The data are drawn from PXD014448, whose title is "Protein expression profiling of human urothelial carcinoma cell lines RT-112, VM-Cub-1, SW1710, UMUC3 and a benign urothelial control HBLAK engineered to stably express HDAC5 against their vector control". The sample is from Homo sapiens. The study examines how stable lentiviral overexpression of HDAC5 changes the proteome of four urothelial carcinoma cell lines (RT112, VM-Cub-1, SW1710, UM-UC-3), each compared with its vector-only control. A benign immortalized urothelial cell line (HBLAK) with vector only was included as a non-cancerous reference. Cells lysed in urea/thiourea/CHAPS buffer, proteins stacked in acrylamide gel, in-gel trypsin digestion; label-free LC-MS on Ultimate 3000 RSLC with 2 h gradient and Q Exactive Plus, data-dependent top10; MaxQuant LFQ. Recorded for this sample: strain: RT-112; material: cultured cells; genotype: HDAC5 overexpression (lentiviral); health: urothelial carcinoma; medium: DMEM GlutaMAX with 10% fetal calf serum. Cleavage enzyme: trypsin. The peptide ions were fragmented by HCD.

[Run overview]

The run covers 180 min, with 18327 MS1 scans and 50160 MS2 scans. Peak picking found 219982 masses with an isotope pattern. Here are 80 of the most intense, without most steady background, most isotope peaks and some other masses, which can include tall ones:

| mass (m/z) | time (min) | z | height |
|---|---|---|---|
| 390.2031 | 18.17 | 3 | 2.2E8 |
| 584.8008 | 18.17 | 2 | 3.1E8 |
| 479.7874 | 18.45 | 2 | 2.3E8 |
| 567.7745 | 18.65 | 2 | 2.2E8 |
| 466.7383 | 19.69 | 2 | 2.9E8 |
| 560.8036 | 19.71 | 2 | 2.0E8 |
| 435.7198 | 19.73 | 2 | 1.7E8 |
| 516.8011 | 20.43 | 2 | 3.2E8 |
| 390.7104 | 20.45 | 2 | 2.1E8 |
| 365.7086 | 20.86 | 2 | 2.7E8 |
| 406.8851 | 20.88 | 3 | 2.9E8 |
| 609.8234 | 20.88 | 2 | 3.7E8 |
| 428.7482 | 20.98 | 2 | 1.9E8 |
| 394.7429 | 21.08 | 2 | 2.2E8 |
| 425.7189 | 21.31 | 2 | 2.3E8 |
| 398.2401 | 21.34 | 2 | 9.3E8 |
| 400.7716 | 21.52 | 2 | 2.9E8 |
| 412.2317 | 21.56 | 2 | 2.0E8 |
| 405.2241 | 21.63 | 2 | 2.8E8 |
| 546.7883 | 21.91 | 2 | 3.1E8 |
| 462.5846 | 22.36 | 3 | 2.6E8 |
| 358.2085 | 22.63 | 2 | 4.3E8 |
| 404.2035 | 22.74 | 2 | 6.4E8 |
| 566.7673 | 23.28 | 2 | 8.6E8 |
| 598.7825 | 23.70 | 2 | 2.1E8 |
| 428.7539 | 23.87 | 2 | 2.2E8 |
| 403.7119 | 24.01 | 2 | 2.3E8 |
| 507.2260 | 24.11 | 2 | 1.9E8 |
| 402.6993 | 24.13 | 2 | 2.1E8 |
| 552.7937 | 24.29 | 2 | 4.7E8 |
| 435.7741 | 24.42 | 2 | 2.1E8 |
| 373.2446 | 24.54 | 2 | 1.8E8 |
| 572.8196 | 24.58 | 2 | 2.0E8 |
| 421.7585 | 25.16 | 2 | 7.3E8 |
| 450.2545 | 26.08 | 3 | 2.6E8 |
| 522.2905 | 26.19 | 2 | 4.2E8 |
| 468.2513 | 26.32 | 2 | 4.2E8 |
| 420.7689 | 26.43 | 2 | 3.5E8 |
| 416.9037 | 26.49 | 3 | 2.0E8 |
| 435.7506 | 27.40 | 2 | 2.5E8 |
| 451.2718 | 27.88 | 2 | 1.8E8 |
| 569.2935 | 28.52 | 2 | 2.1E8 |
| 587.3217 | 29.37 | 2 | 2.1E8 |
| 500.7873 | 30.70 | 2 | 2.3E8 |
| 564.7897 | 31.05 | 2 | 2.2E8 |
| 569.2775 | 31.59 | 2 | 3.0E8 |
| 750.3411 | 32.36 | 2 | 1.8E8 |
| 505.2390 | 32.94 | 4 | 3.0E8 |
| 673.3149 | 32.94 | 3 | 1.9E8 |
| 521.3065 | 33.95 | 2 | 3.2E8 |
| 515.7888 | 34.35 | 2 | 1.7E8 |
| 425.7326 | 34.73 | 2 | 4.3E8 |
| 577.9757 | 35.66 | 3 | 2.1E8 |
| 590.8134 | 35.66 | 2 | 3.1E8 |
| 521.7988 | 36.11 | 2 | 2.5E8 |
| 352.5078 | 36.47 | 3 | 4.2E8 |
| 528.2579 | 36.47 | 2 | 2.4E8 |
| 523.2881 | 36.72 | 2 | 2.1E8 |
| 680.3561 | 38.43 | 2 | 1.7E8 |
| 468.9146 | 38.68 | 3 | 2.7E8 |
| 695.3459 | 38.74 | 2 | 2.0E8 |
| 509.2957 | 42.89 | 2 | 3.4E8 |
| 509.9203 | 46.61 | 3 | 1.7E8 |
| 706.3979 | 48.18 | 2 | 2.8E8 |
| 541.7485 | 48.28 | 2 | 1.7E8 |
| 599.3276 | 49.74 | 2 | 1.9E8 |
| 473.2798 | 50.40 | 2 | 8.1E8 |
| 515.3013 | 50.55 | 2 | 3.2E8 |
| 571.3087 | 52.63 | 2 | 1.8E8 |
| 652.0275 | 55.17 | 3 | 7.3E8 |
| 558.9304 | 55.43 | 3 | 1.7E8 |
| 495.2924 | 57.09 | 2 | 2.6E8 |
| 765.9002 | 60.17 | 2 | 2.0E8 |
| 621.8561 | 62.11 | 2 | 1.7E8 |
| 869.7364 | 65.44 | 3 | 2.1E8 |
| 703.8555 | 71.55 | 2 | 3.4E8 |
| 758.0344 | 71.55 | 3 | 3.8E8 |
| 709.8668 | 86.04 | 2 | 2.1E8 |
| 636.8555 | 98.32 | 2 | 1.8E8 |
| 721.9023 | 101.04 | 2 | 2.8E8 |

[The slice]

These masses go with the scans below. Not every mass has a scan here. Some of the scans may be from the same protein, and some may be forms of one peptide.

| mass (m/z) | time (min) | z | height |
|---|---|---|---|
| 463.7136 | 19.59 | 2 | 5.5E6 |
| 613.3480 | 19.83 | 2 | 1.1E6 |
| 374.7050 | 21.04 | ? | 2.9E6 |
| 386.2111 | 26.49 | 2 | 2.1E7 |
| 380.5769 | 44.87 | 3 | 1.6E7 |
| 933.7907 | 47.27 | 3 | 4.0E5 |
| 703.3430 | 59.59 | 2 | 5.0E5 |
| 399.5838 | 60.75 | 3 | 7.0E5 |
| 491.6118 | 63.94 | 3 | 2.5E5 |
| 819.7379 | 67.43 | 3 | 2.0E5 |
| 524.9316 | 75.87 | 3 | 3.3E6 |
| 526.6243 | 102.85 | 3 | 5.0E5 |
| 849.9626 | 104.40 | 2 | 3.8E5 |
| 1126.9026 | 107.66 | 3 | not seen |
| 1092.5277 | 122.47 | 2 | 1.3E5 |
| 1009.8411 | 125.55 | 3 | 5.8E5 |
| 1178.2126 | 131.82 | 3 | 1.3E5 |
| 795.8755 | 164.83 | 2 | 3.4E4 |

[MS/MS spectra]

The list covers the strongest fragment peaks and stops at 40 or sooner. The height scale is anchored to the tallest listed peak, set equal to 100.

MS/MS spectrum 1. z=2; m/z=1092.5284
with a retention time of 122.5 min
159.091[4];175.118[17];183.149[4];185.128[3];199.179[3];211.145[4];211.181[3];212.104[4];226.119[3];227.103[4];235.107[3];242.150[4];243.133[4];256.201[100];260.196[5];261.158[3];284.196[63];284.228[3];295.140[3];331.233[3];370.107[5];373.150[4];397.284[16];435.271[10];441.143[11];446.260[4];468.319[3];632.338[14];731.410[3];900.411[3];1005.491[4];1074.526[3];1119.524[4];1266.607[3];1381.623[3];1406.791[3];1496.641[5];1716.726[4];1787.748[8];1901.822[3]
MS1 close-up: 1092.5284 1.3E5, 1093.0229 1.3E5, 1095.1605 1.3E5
Assignment: [Carbamidomethyl]-LLLAGYDDFNC[Carbamidomethyl]NVWDALK
Confidence: likely, 70%
Competing matches: something else [long shot, 30%]
Assigned peaks: 260.196 is y2 | 331.233 is y3 | 446.260 is y4 | 632.338 is y5 | 731.410 is y6 | 1005.491 is y8 | 1119.524 is y9 | 1266.607 is y10 | 1381.623 is y11 | 1496.641 is y12 | 1716.726 is y14 | 1787.748 is y15 | 284.196 is b2 | 397.284 is b3 | 468.319 is b4 | 256.201 is a2 | 185.128 is int(LA) | 242.150 is int(LAG) | 373.150 is int(WDA) | 159.091 is immonium W

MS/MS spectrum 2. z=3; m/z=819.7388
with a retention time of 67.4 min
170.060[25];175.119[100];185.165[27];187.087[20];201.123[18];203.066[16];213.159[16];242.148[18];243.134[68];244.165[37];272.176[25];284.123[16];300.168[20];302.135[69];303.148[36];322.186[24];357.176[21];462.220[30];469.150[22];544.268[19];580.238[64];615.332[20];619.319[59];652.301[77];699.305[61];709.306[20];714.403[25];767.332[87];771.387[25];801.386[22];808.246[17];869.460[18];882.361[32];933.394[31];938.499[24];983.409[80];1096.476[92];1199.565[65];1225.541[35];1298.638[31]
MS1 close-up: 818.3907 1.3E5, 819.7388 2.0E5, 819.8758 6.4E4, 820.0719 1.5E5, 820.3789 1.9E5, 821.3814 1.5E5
Assignment: IWQC[Carbamidomethyl]GGTLEIVTC[Carbamidomethyl]SHVGHVFR selected as M+1
Confidence: very likely, 90%
Assigned peaks: 175.119 is y1 | 322.186 is y2 | 615.332 is y5 | 714.403 is y6 | 938.499 is y8 | 1199.565 is y10 | 1298.638 is y11 | 300.168 is b2 | 272.176 is a2

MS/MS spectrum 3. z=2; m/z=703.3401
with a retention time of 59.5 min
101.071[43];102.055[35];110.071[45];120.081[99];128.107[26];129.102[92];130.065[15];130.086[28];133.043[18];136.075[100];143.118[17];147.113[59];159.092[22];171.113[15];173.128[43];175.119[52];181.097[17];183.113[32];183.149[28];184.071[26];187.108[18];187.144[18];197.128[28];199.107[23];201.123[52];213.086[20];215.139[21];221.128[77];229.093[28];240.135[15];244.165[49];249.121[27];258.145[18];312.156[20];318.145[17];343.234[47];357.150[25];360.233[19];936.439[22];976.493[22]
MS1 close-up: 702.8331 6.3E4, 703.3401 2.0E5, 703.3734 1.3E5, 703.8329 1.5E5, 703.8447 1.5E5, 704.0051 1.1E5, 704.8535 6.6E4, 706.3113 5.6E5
Assignment: [Carbamidomethyl]-GNQLWEYDPVK
Confidence: likely, 65%
Competing matches: something else [long shot, 35%]
Assigned peaks: 147.113 is y1 | 343.234 is y3 | 936.439 is y7 | 229.093 is b2 | 357.150 is b3 | 129.102 is y1-H2O | 130.086 is y1-NH3 | 312.156 is int(DPV) | 101.071 is immonium Q | 102.055 is immonium E | 136.075 is immonium Y | 159.092 is immonium W

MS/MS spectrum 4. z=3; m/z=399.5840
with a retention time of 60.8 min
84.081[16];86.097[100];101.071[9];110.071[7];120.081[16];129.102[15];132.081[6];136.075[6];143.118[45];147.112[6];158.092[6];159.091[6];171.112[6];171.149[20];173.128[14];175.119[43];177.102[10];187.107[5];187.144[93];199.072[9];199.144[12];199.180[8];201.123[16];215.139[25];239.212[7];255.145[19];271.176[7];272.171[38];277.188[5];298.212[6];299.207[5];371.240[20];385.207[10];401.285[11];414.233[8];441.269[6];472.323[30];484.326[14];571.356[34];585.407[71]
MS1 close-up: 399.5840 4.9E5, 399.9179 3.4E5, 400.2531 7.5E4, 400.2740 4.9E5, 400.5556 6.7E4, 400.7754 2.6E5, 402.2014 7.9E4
Assignment: [Carbamidomethyl]-LKDIVSLVPR
Confidence: very likely, 85%
Competing matches: something else [long shot, 15%]
Assigned peaks: 175.119 is y1 | 272.171 is y2 | 371.240 is y3 | 484.326 is y4 | 571.356 is y5 | 171.112 is b1 | 299.207 is b2 | 414.233 is b3 | 158.092 is y1-NH3 | 255.145 is y2-NH3 | 143.118 is a1 | 173.128 is int(SL-CO) | 187.107 is int(VS) | 201.123 is int(SL) | 84.081 is immonium K-NH3 | 86.097 is immonium L/I

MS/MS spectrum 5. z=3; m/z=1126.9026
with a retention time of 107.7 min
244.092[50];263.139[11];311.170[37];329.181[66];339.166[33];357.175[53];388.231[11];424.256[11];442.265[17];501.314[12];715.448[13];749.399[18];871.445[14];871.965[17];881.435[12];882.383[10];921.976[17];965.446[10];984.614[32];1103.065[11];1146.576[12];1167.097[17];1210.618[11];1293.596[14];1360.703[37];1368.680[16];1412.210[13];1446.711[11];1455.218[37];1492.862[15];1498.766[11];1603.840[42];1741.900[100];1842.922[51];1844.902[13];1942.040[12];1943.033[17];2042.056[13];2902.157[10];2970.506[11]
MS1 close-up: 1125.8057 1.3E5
Assignment: EGGLISSSTQSGAYVVTPFHC[Carbamidomethyl]TDLGVTILVNR
Confidence: very likely, 90%
Assigned peaks: 388.231 is y3 | 501.314 is y4 | 715.448 is y6 | 984.614 is y9 | 1360.703 is y12 | 749.399 is y13++ | 1741.900 is y15 | 871.445 is y15++ | 1842.922 is y16 | 921.976 is y16++ | 1942.040 is y17 | 1455.218 is y27++ | 244.092 is b3 | 357.175 is b4 | 1446.711 is y27-NH3++ | 339.166 is b4-H2O | 329.181 is a4 | 263.139 is int(YV) | 1943.033 is y17 isotope

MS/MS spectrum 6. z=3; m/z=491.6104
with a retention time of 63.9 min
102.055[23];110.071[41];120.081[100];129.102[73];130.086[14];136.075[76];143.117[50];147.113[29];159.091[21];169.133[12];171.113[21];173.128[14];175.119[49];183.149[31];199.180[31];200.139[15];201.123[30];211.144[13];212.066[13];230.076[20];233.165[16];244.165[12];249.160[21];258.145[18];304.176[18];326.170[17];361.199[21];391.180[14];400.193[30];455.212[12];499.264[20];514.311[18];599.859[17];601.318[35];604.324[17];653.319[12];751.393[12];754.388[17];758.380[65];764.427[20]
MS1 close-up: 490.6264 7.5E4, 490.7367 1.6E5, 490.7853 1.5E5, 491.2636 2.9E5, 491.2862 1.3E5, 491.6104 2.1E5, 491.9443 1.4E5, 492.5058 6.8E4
Assignment: [Carbamidomethyl]-VWGVPIPVFHHK
Confidence: long shot, 25%
Competing matches: TVLDKAVQADGQVK selected as M+1 [long shot, 5%]; something else [likely, 70%]
More than one sequence is compatible with the scan.
Assigned peaks under the best match: 147.113 is y1 | 764.427 is y6 | 400.193 is b3 | 499.264 is b4 | 130.086 is y1-NH3 | 129.102 is a1 | 110.071 is immonium H | 120.081 is immonium F | 159.091 is immonium W

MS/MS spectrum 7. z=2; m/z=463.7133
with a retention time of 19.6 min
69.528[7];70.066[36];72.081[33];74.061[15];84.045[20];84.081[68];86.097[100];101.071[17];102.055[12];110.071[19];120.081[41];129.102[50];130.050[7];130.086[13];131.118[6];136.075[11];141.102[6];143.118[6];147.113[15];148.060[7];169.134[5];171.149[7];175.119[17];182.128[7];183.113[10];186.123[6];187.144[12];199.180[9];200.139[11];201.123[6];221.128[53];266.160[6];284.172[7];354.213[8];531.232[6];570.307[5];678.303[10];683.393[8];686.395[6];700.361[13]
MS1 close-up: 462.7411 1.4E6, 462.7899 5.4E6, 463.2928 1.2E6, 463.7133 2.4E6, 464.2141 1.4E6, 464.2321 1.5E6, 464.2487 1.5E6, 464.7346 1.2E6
Assignment: TFFSC[Carbamidomethyl]HK
Confidence: near certain, 99%
Assigned peaks: 147.113 is y1 | 284.172 is y2 | 531.232 is y4 | 678.303 is y5 | 129.102 is y1-H2O | 130.086 is y1-NH3 | 266.160 is y2-H2O | 74.061 is a1 | 221.128 is a2 | 84.081 is immonium K-NH3 | 110.071 is immonium H | 120.081 is immonium F

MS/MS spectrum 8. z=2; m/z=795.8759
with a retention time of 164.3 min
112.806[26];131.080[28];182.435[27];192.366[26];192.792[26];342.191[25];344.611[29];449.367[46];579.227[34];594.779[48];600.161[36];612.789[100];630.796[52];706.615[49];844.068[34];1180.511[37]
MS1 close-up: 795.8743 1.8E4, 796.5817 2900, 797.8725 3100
Assignment: QGRVEVLNDEDC[Carbamidomethyl]R selected as M+1
Confidence: toss-up, 40%
Competing matches: something else [toss-up, 60%]
Assigned peaks: 579.227 is y4 | 342.191 is b3

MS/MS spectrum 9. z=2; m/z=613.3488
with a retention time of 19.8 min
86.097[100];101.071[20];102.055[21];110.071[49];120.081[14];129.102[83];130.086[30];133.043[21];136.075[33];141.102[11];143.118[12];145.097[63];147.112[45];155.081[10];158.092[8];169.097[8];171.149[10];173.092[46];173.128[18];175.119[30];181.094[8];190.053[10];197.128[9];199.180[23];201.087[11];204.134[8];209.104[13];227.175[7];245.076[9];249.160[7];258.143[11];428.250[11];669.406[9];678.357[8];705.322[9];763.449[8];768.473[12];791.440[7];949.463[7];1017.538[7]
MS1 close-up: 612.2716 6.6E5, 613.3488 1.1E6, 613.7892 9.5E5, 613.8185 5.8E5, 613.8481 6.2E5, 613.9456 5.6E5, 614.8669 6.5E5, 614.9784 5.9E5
Assignment: TADGIVSH[Carbamidomethyl]LKK
Confidence: long shot, 30%
Competing matches: TADGIVSHLK[Carbamidomethyl]K [long shot, 10%]; something else [toss-up, 60%]
The doubt is over which residue is modified.
Assigned peaks under the best match: 147.112 is y1 | 669.406 is y5 | 768.473 is y6 | 173.092 is b2 | 129.102 is y1-H2O | 130.086 is y1-NH3 | 155.081 is b2-H2O | 145.097 is a2 | 86.097 is immonium L/I | 110.071 is immonium H

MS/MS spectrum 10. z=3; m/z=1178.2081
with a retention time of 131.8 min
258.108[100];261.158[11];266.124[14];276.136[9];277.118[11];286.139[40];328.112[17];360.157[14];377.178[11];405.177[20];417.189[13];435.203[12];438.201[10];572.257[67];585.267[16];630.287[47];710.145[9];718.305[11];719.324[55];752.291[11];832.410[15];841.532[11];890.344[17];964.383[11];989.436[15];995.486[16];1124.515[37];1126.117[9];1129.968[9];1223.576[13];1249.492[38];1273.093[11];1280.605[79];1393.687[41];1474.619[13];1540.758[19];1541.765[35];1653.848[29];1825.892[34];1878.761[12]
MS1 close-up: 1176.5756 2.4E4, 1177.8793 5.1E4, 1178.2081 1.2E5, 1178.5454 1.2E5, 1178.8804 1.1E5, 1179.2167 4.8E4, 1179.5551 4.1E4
Assignment: AGEFPQPDFPDDYNLGDIFLGVEYIFHQC[Carbamidomethyl]K selected as M+1
Confidence: toss-up, 60%
Competing matches: AGEFPQPDFPDDYN[Deamidated]LGDIFLGVEYIFHQC[Carbamidomethyl]K [long shot, 35%]
The extra dalton could be deamidation or an isotope peak.
Assigned peaks under the best match: 435.203 is y3 | 572.257 is y4 | 719.324 is y5 | 832.410 is y6 | 995.486 is y7 | 1124.515 is y8 | 1223.576 is y9 | 1280.605 is y10 | 1393.687 is y11 | 1540.758 is y12 | 1653.848 is y13 | 1825.892 is y15 | 258.108 is b3 | 405.177 is b4 | 630.287 is b6 | 989.436 is b9 | 1878.761 is b17 | 417.189 is y3-H2O | 377.178 is a4 | 261.158 is int(IF) | 266.124 is int(HQ) | 277.118 is int(EF) | 286.139 is int(LGD) | 328.112 is int(PDD) | 360.157 is int(PDF) | 438.201 is int(PQPD) | 585.267 is int(PQPDF) | 718.305 is int(PDDYNL) | 1541.765 is y12 isotope

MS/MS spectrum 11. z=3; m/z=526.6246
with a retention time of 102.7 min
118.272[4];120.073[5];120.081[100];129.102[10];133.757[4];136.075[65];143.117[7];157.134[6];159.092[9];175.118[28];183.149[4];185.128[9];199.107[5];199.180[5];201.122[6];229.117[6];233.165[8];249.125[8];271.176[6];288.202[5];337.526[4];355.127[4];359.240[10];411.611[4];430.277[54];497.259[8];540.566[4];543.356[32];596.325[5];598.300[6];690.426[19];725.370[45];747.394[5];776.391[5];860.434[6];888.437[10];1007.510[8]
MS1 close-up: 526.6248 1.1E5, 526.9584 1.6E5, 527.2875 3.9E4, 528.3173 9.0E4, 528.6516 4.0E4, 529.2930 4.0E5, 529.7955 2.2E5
Assignment: RPGWVEYFIAALR
Confidence: near certain, 99%
Assigned peaks: 175.118 is y1 | 288.202 is y2 | 359.240 is y3 | 430.277 is y4 | 543.356 is y5 | 690.426 is y6 | 497.259 is b4 | 596.325 is b5 | 725.370 is b6 | 888.437 is b7 | 271.176 is y2-NH3 | 860.434 is a7 | 157.134 is int(IA-CO) | 185.128 is int(IA) | 201.122 is int(VE-CO) | 229.117 is int(VE) | 120.081 is immonium F | 136.075 is immonium Y | 159.092 is immonium W

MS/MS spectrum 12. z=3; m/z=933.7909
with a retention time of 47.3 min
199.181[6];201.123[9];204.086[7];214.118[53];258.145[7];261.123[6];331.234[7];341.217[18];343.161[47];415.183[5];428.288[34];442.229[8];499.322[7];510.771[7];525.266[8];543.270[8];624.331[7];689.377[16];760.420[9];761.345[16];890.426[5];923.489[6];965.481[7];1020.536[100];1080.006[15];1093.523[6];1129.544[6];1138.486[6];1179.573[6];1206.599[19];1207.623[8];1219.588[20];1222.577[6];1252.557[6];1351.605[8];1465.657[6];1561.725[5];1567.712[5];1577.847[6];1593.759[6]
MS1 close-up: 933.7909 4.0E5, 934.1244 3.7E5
Assignment: [Carbamidomethyl]-GVEVTVGHEQEEGGKWPYAGTAEAIK
Confidence: likely, 70%
Competing matches: something else [long shot, 30%]
Assigned peaks: 331.234 is y3 | 689.377 is y7 | 760.420 is y8 | 923.489 is y9 | 1020.536 is y10 | 510.771 is y10++ | 1206.599 is y11 | 1179.573 is y22++ | 214.118 is b2 | 343.161 is b3 | 442.229 is b4 | 543.270 is b5 | 965.481 is b9 | 1093.523 is b10 | 1222.577 is b11 | 1351.605 is b12 | 1465.657 is b14 | 1593.759 is b15 | 890.426 is b16++ | 525.266 is b5-H2O | 624.331 is b6-H2O | 201.123 is int(VT) | 258.145 is int(TVG) | 261.123 is int(PY)

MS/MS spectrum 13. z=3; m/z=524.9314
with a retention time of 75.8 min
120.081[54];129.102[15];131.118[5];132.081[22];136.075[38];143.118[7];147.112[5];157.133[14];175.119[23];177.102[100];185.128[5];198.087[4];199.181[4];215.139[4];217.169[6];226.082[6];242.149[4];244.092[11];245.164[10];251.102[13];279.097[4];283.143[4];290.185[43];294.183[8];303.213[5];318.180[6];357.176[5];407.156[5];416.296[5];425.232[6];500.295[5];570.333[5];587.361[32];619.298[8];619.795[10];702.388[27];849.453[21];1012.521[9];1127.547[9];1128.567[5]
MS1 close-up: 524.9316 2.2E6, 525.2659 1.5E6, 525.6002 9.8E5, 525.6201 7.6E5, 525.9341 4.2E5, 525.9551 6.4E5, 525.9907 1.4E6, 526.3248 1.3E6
Assignment: [Carbamidomethyl]-FLQDYFDGNLKR
Confidence: likely, 70%
Competing matches: something else [long shot, 30%]
Assigned peaks: 175.119 is y1 | 303.213 is y2 | 416.296 is y3 | 587.361 is y5 | 294.183 is y5++ | 702.388 is y6 | 849.453 is y7 | 425.232 is y7++ | 1012.521 is y8 | 1127.547 is y9 | 318.180 is b2 | 570.333 is y5-NH3 | 619.298 is y10-H2O++ | 619.795 is y10-NH3++ | 177.102 is a1 | 290.185 is a2 | 242.149 is int(LQ) | 244.092 is int(QD) | 251.102 is int(DY-CO) | 279.097 is int(DY) | 357.176 is int(LQD) | 407.156 is int(QDY) | 120.081 is immonium F | 136.075 is immonium Y

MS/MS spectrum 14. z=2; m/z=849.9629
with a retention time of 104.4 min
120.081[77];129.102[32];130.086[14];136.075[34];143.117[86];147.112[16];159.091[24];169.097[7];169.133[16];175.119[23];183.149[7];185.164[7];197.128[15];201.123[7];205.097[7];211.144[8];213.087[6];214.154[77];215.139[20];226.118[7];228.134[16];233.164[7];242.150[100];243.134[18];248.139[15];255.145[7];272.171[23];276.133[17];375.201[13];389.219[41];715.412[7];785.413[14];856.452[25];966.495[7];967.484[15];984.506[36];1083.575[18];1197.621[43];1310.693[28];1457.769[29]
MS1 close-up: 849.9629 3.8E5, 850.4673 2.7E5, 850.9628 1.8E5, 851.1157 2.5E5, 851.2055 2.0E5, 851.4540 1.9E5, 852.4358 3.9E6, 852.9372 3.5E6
Assignment: [Carbamidomethyl]-LAFLNVQAAEEALPR
Confidence: likely, 65%
Competing matches: something else [long shot, 35%]
Assigned peaks: 175.119 is y1 | 272.171 is y2 | 785.413 is y7 | 856.452 is y8 | 984.506 is y9 | 1083.575 is y10 | 1197.621 is y11 | 1310.693 is y12 | 1457.769 is y13 | 242.150 is b2 | 389.219 is b3 | 715.412 is b6 | 255.145 is y2-NH3 | 966.495 is y9-H2O | 967.484 is y9-NH3 | 143.117 is a1 | 214.154 is a2 | 183.149 is int(LP-CO) | 211.144 is int(LP) | 228.134 is int(LN) | 375.201 is int(FLN) | 120.081 is immonium F

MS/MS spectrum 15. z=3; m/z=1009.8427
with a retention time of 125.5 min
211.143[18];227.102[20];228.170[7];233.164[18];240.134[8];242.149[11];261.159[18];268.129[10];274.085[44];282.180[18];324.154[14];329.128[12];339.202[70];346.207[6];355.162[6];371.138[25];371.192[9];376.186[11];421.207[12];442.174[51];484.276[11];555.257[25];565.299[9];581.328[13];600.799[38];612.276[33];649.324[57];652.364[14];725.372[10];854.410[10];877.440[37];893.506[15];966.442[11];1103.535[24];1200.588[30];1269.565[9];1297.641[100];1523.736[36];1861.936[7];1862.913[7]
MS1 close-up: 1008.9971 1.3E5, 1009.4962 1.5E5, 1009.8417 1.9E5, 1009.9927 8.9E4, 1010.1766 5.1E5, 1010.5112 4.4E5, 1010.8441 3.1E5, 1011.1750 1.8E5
Assignment: [Acetyl]-AC[Carbamidomethyl]PALGLEALQPLQPEPPPEPAFSEAQK
Confidence: near certain, 99%
Assigned peaks: 346.207 is y3 | 877.440 is y8 | 1103.535 is y10 | 1200.588 is y11 | 600.799 is y11++ | 1297.641 is y12 | 649.324 is y12++ | 1523.736 is y14 | 1861.936 is y17 | 274.085 is b2 | 371.138 is b3 | 442.174 is b4 | 555.257 is b5 | 612.276 is b6 | 725.372 is b7 | 854.410 is b8 | 211.143 is int(PL) | 227.102 is int(PE) | 242.149 is int(LQ) | 282.180 is int(PAL) | 324.154 is int(PEP) | 329.128 is int(C[Carbamidomethyl]PA) | 339.202 is int(LQP) | 355.162 is int(QPE) | 371.192 is int(GLEA) | 421.207 is int(PEPP) | 565.299 is int(PLQPE) | 581.328 is int(PALGLE)

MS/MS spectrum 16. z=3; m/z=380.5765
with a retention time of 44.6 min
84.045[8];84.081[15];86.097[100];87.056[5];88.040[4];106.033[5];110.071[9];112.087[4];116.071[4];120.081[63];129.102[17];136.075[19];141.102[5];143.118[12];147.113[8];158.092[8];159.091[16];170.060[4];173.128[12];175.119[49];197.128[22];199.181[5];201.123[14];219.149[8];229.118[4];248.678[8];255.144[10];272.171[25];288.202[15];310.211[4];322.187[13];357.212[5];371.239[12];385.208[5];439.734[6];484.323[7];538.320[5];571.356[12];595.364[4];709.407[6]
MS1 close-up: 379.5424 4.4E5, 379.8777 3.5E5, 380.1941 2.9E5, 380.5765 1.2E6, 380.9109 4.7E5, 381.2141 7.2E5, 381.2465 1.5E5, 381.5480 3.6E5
Against scan 4, this peptide measures about 57.02 Da lighter. Recurring here: that scan's y1, y2, y3, y4 and y5. Shifted by that mass: scan 4's b3 to 357.212.
Assignment: LKDIVSLVPR
Confidence: near certain, 99%
Assigned peaks: 175.119 is y1 | 272.171 is y2 | 371.239 is y3 | 484.323 is y4 | 571.356 is y5 | 357.212 is b3 | 158.092 is y1-NH3 | 255.144 is y2-NH3 | 173.128 is int(SL-CO) | 197.128 is int(VP) | 201.123 is int(SL) | 229.118 is int(DI) | 310.211 is int(LVP) | 84.081 is immonium K-NH3 | 86.097 is immonium L/I | 88.040 is immonium D | 112.087 is immonium R-NH3

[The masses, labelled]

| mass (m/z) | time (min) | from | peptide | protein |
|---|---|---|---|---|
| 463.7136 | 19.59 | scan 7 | TFFSC[Carbamidomethyl]HK | SCPEP1 |
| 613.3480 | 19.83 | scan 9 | TADGIVSH[Carbamidomethyl]LKK (only a guess) | PDIA3, if the peptide is right |
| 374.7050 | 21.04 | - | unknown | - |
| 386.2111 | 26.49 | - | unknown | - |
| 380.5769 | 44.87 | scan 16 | LKDIVSLVPR | ACSL3 |
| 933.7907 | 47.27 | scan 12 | [Carbamidomethyl]-GVEVTVGHEQEEGGKWPYAGTAEAIK (uncertain) | GATD3, if the peptide is right |
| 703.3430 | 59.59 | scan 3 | [Carbamidomethyl]-GNQLWEYDPVK (uncertain) | GALNT1, if the peptide is right |
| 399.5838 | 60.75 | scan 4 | [Carbamidomethyl]-LKDIVSLVPR | ACSL3 |
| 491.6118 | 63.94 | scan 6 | [Carbamidomethyl]-VWGVPIPVFHHK (only a guess) | IARS2, if the peptide is right |
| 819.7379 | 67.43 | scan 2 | IWQC[Carbamidomethyl]GGTLEIVTC[Carbamidomethyl]SHVGHVFR selected as M+1 | GALNT1 |
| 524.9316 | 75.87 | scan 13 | [Carbamidomethyl]-FLQDYFDGNLKR (uncertain) | PDIA3, if the peptide is right |
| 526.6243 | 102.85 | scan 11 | RPGWVEYFIAALR | MAVS |
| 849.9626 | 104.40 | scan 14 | [Carbamidomethyl]-LAFLNVQAAEEALPR (uncertain) | GPD2, if the peptide is right |
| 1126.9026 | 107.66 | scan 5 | EGGLISSSTQSGAYVVTPFHC[Carbamidomethyl]TDLGVTILVNR | SURF1 |
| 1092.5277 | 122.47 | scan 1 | [Carbamidomethyl]-LLLAGYDDFNC[Carbamidomethyl]NVWDALK (uncertain) | GNB1, if the peptide is right |
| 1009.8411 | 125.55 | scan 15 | [Acetyl]-AC[Carbamidomethyl]PALGLEALQPLQPEPPPEPAFSEAQK | LIMCH1 |
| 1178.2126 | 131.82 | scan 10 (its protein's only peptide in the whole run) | AGEFPQPDFPDDYNLGDIFLGVEYIFHQC[Carbamidomethyl]K selected as M+1 (uncertain) | YBEY (rests on one peptide) |
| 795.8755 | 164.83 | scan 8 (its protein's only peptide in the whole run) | QGRVEVLNDEDC[Carbamidomethyl]R selected as M+1 (only a guess) | NXN, if the peptide is right (rests on one peptide) |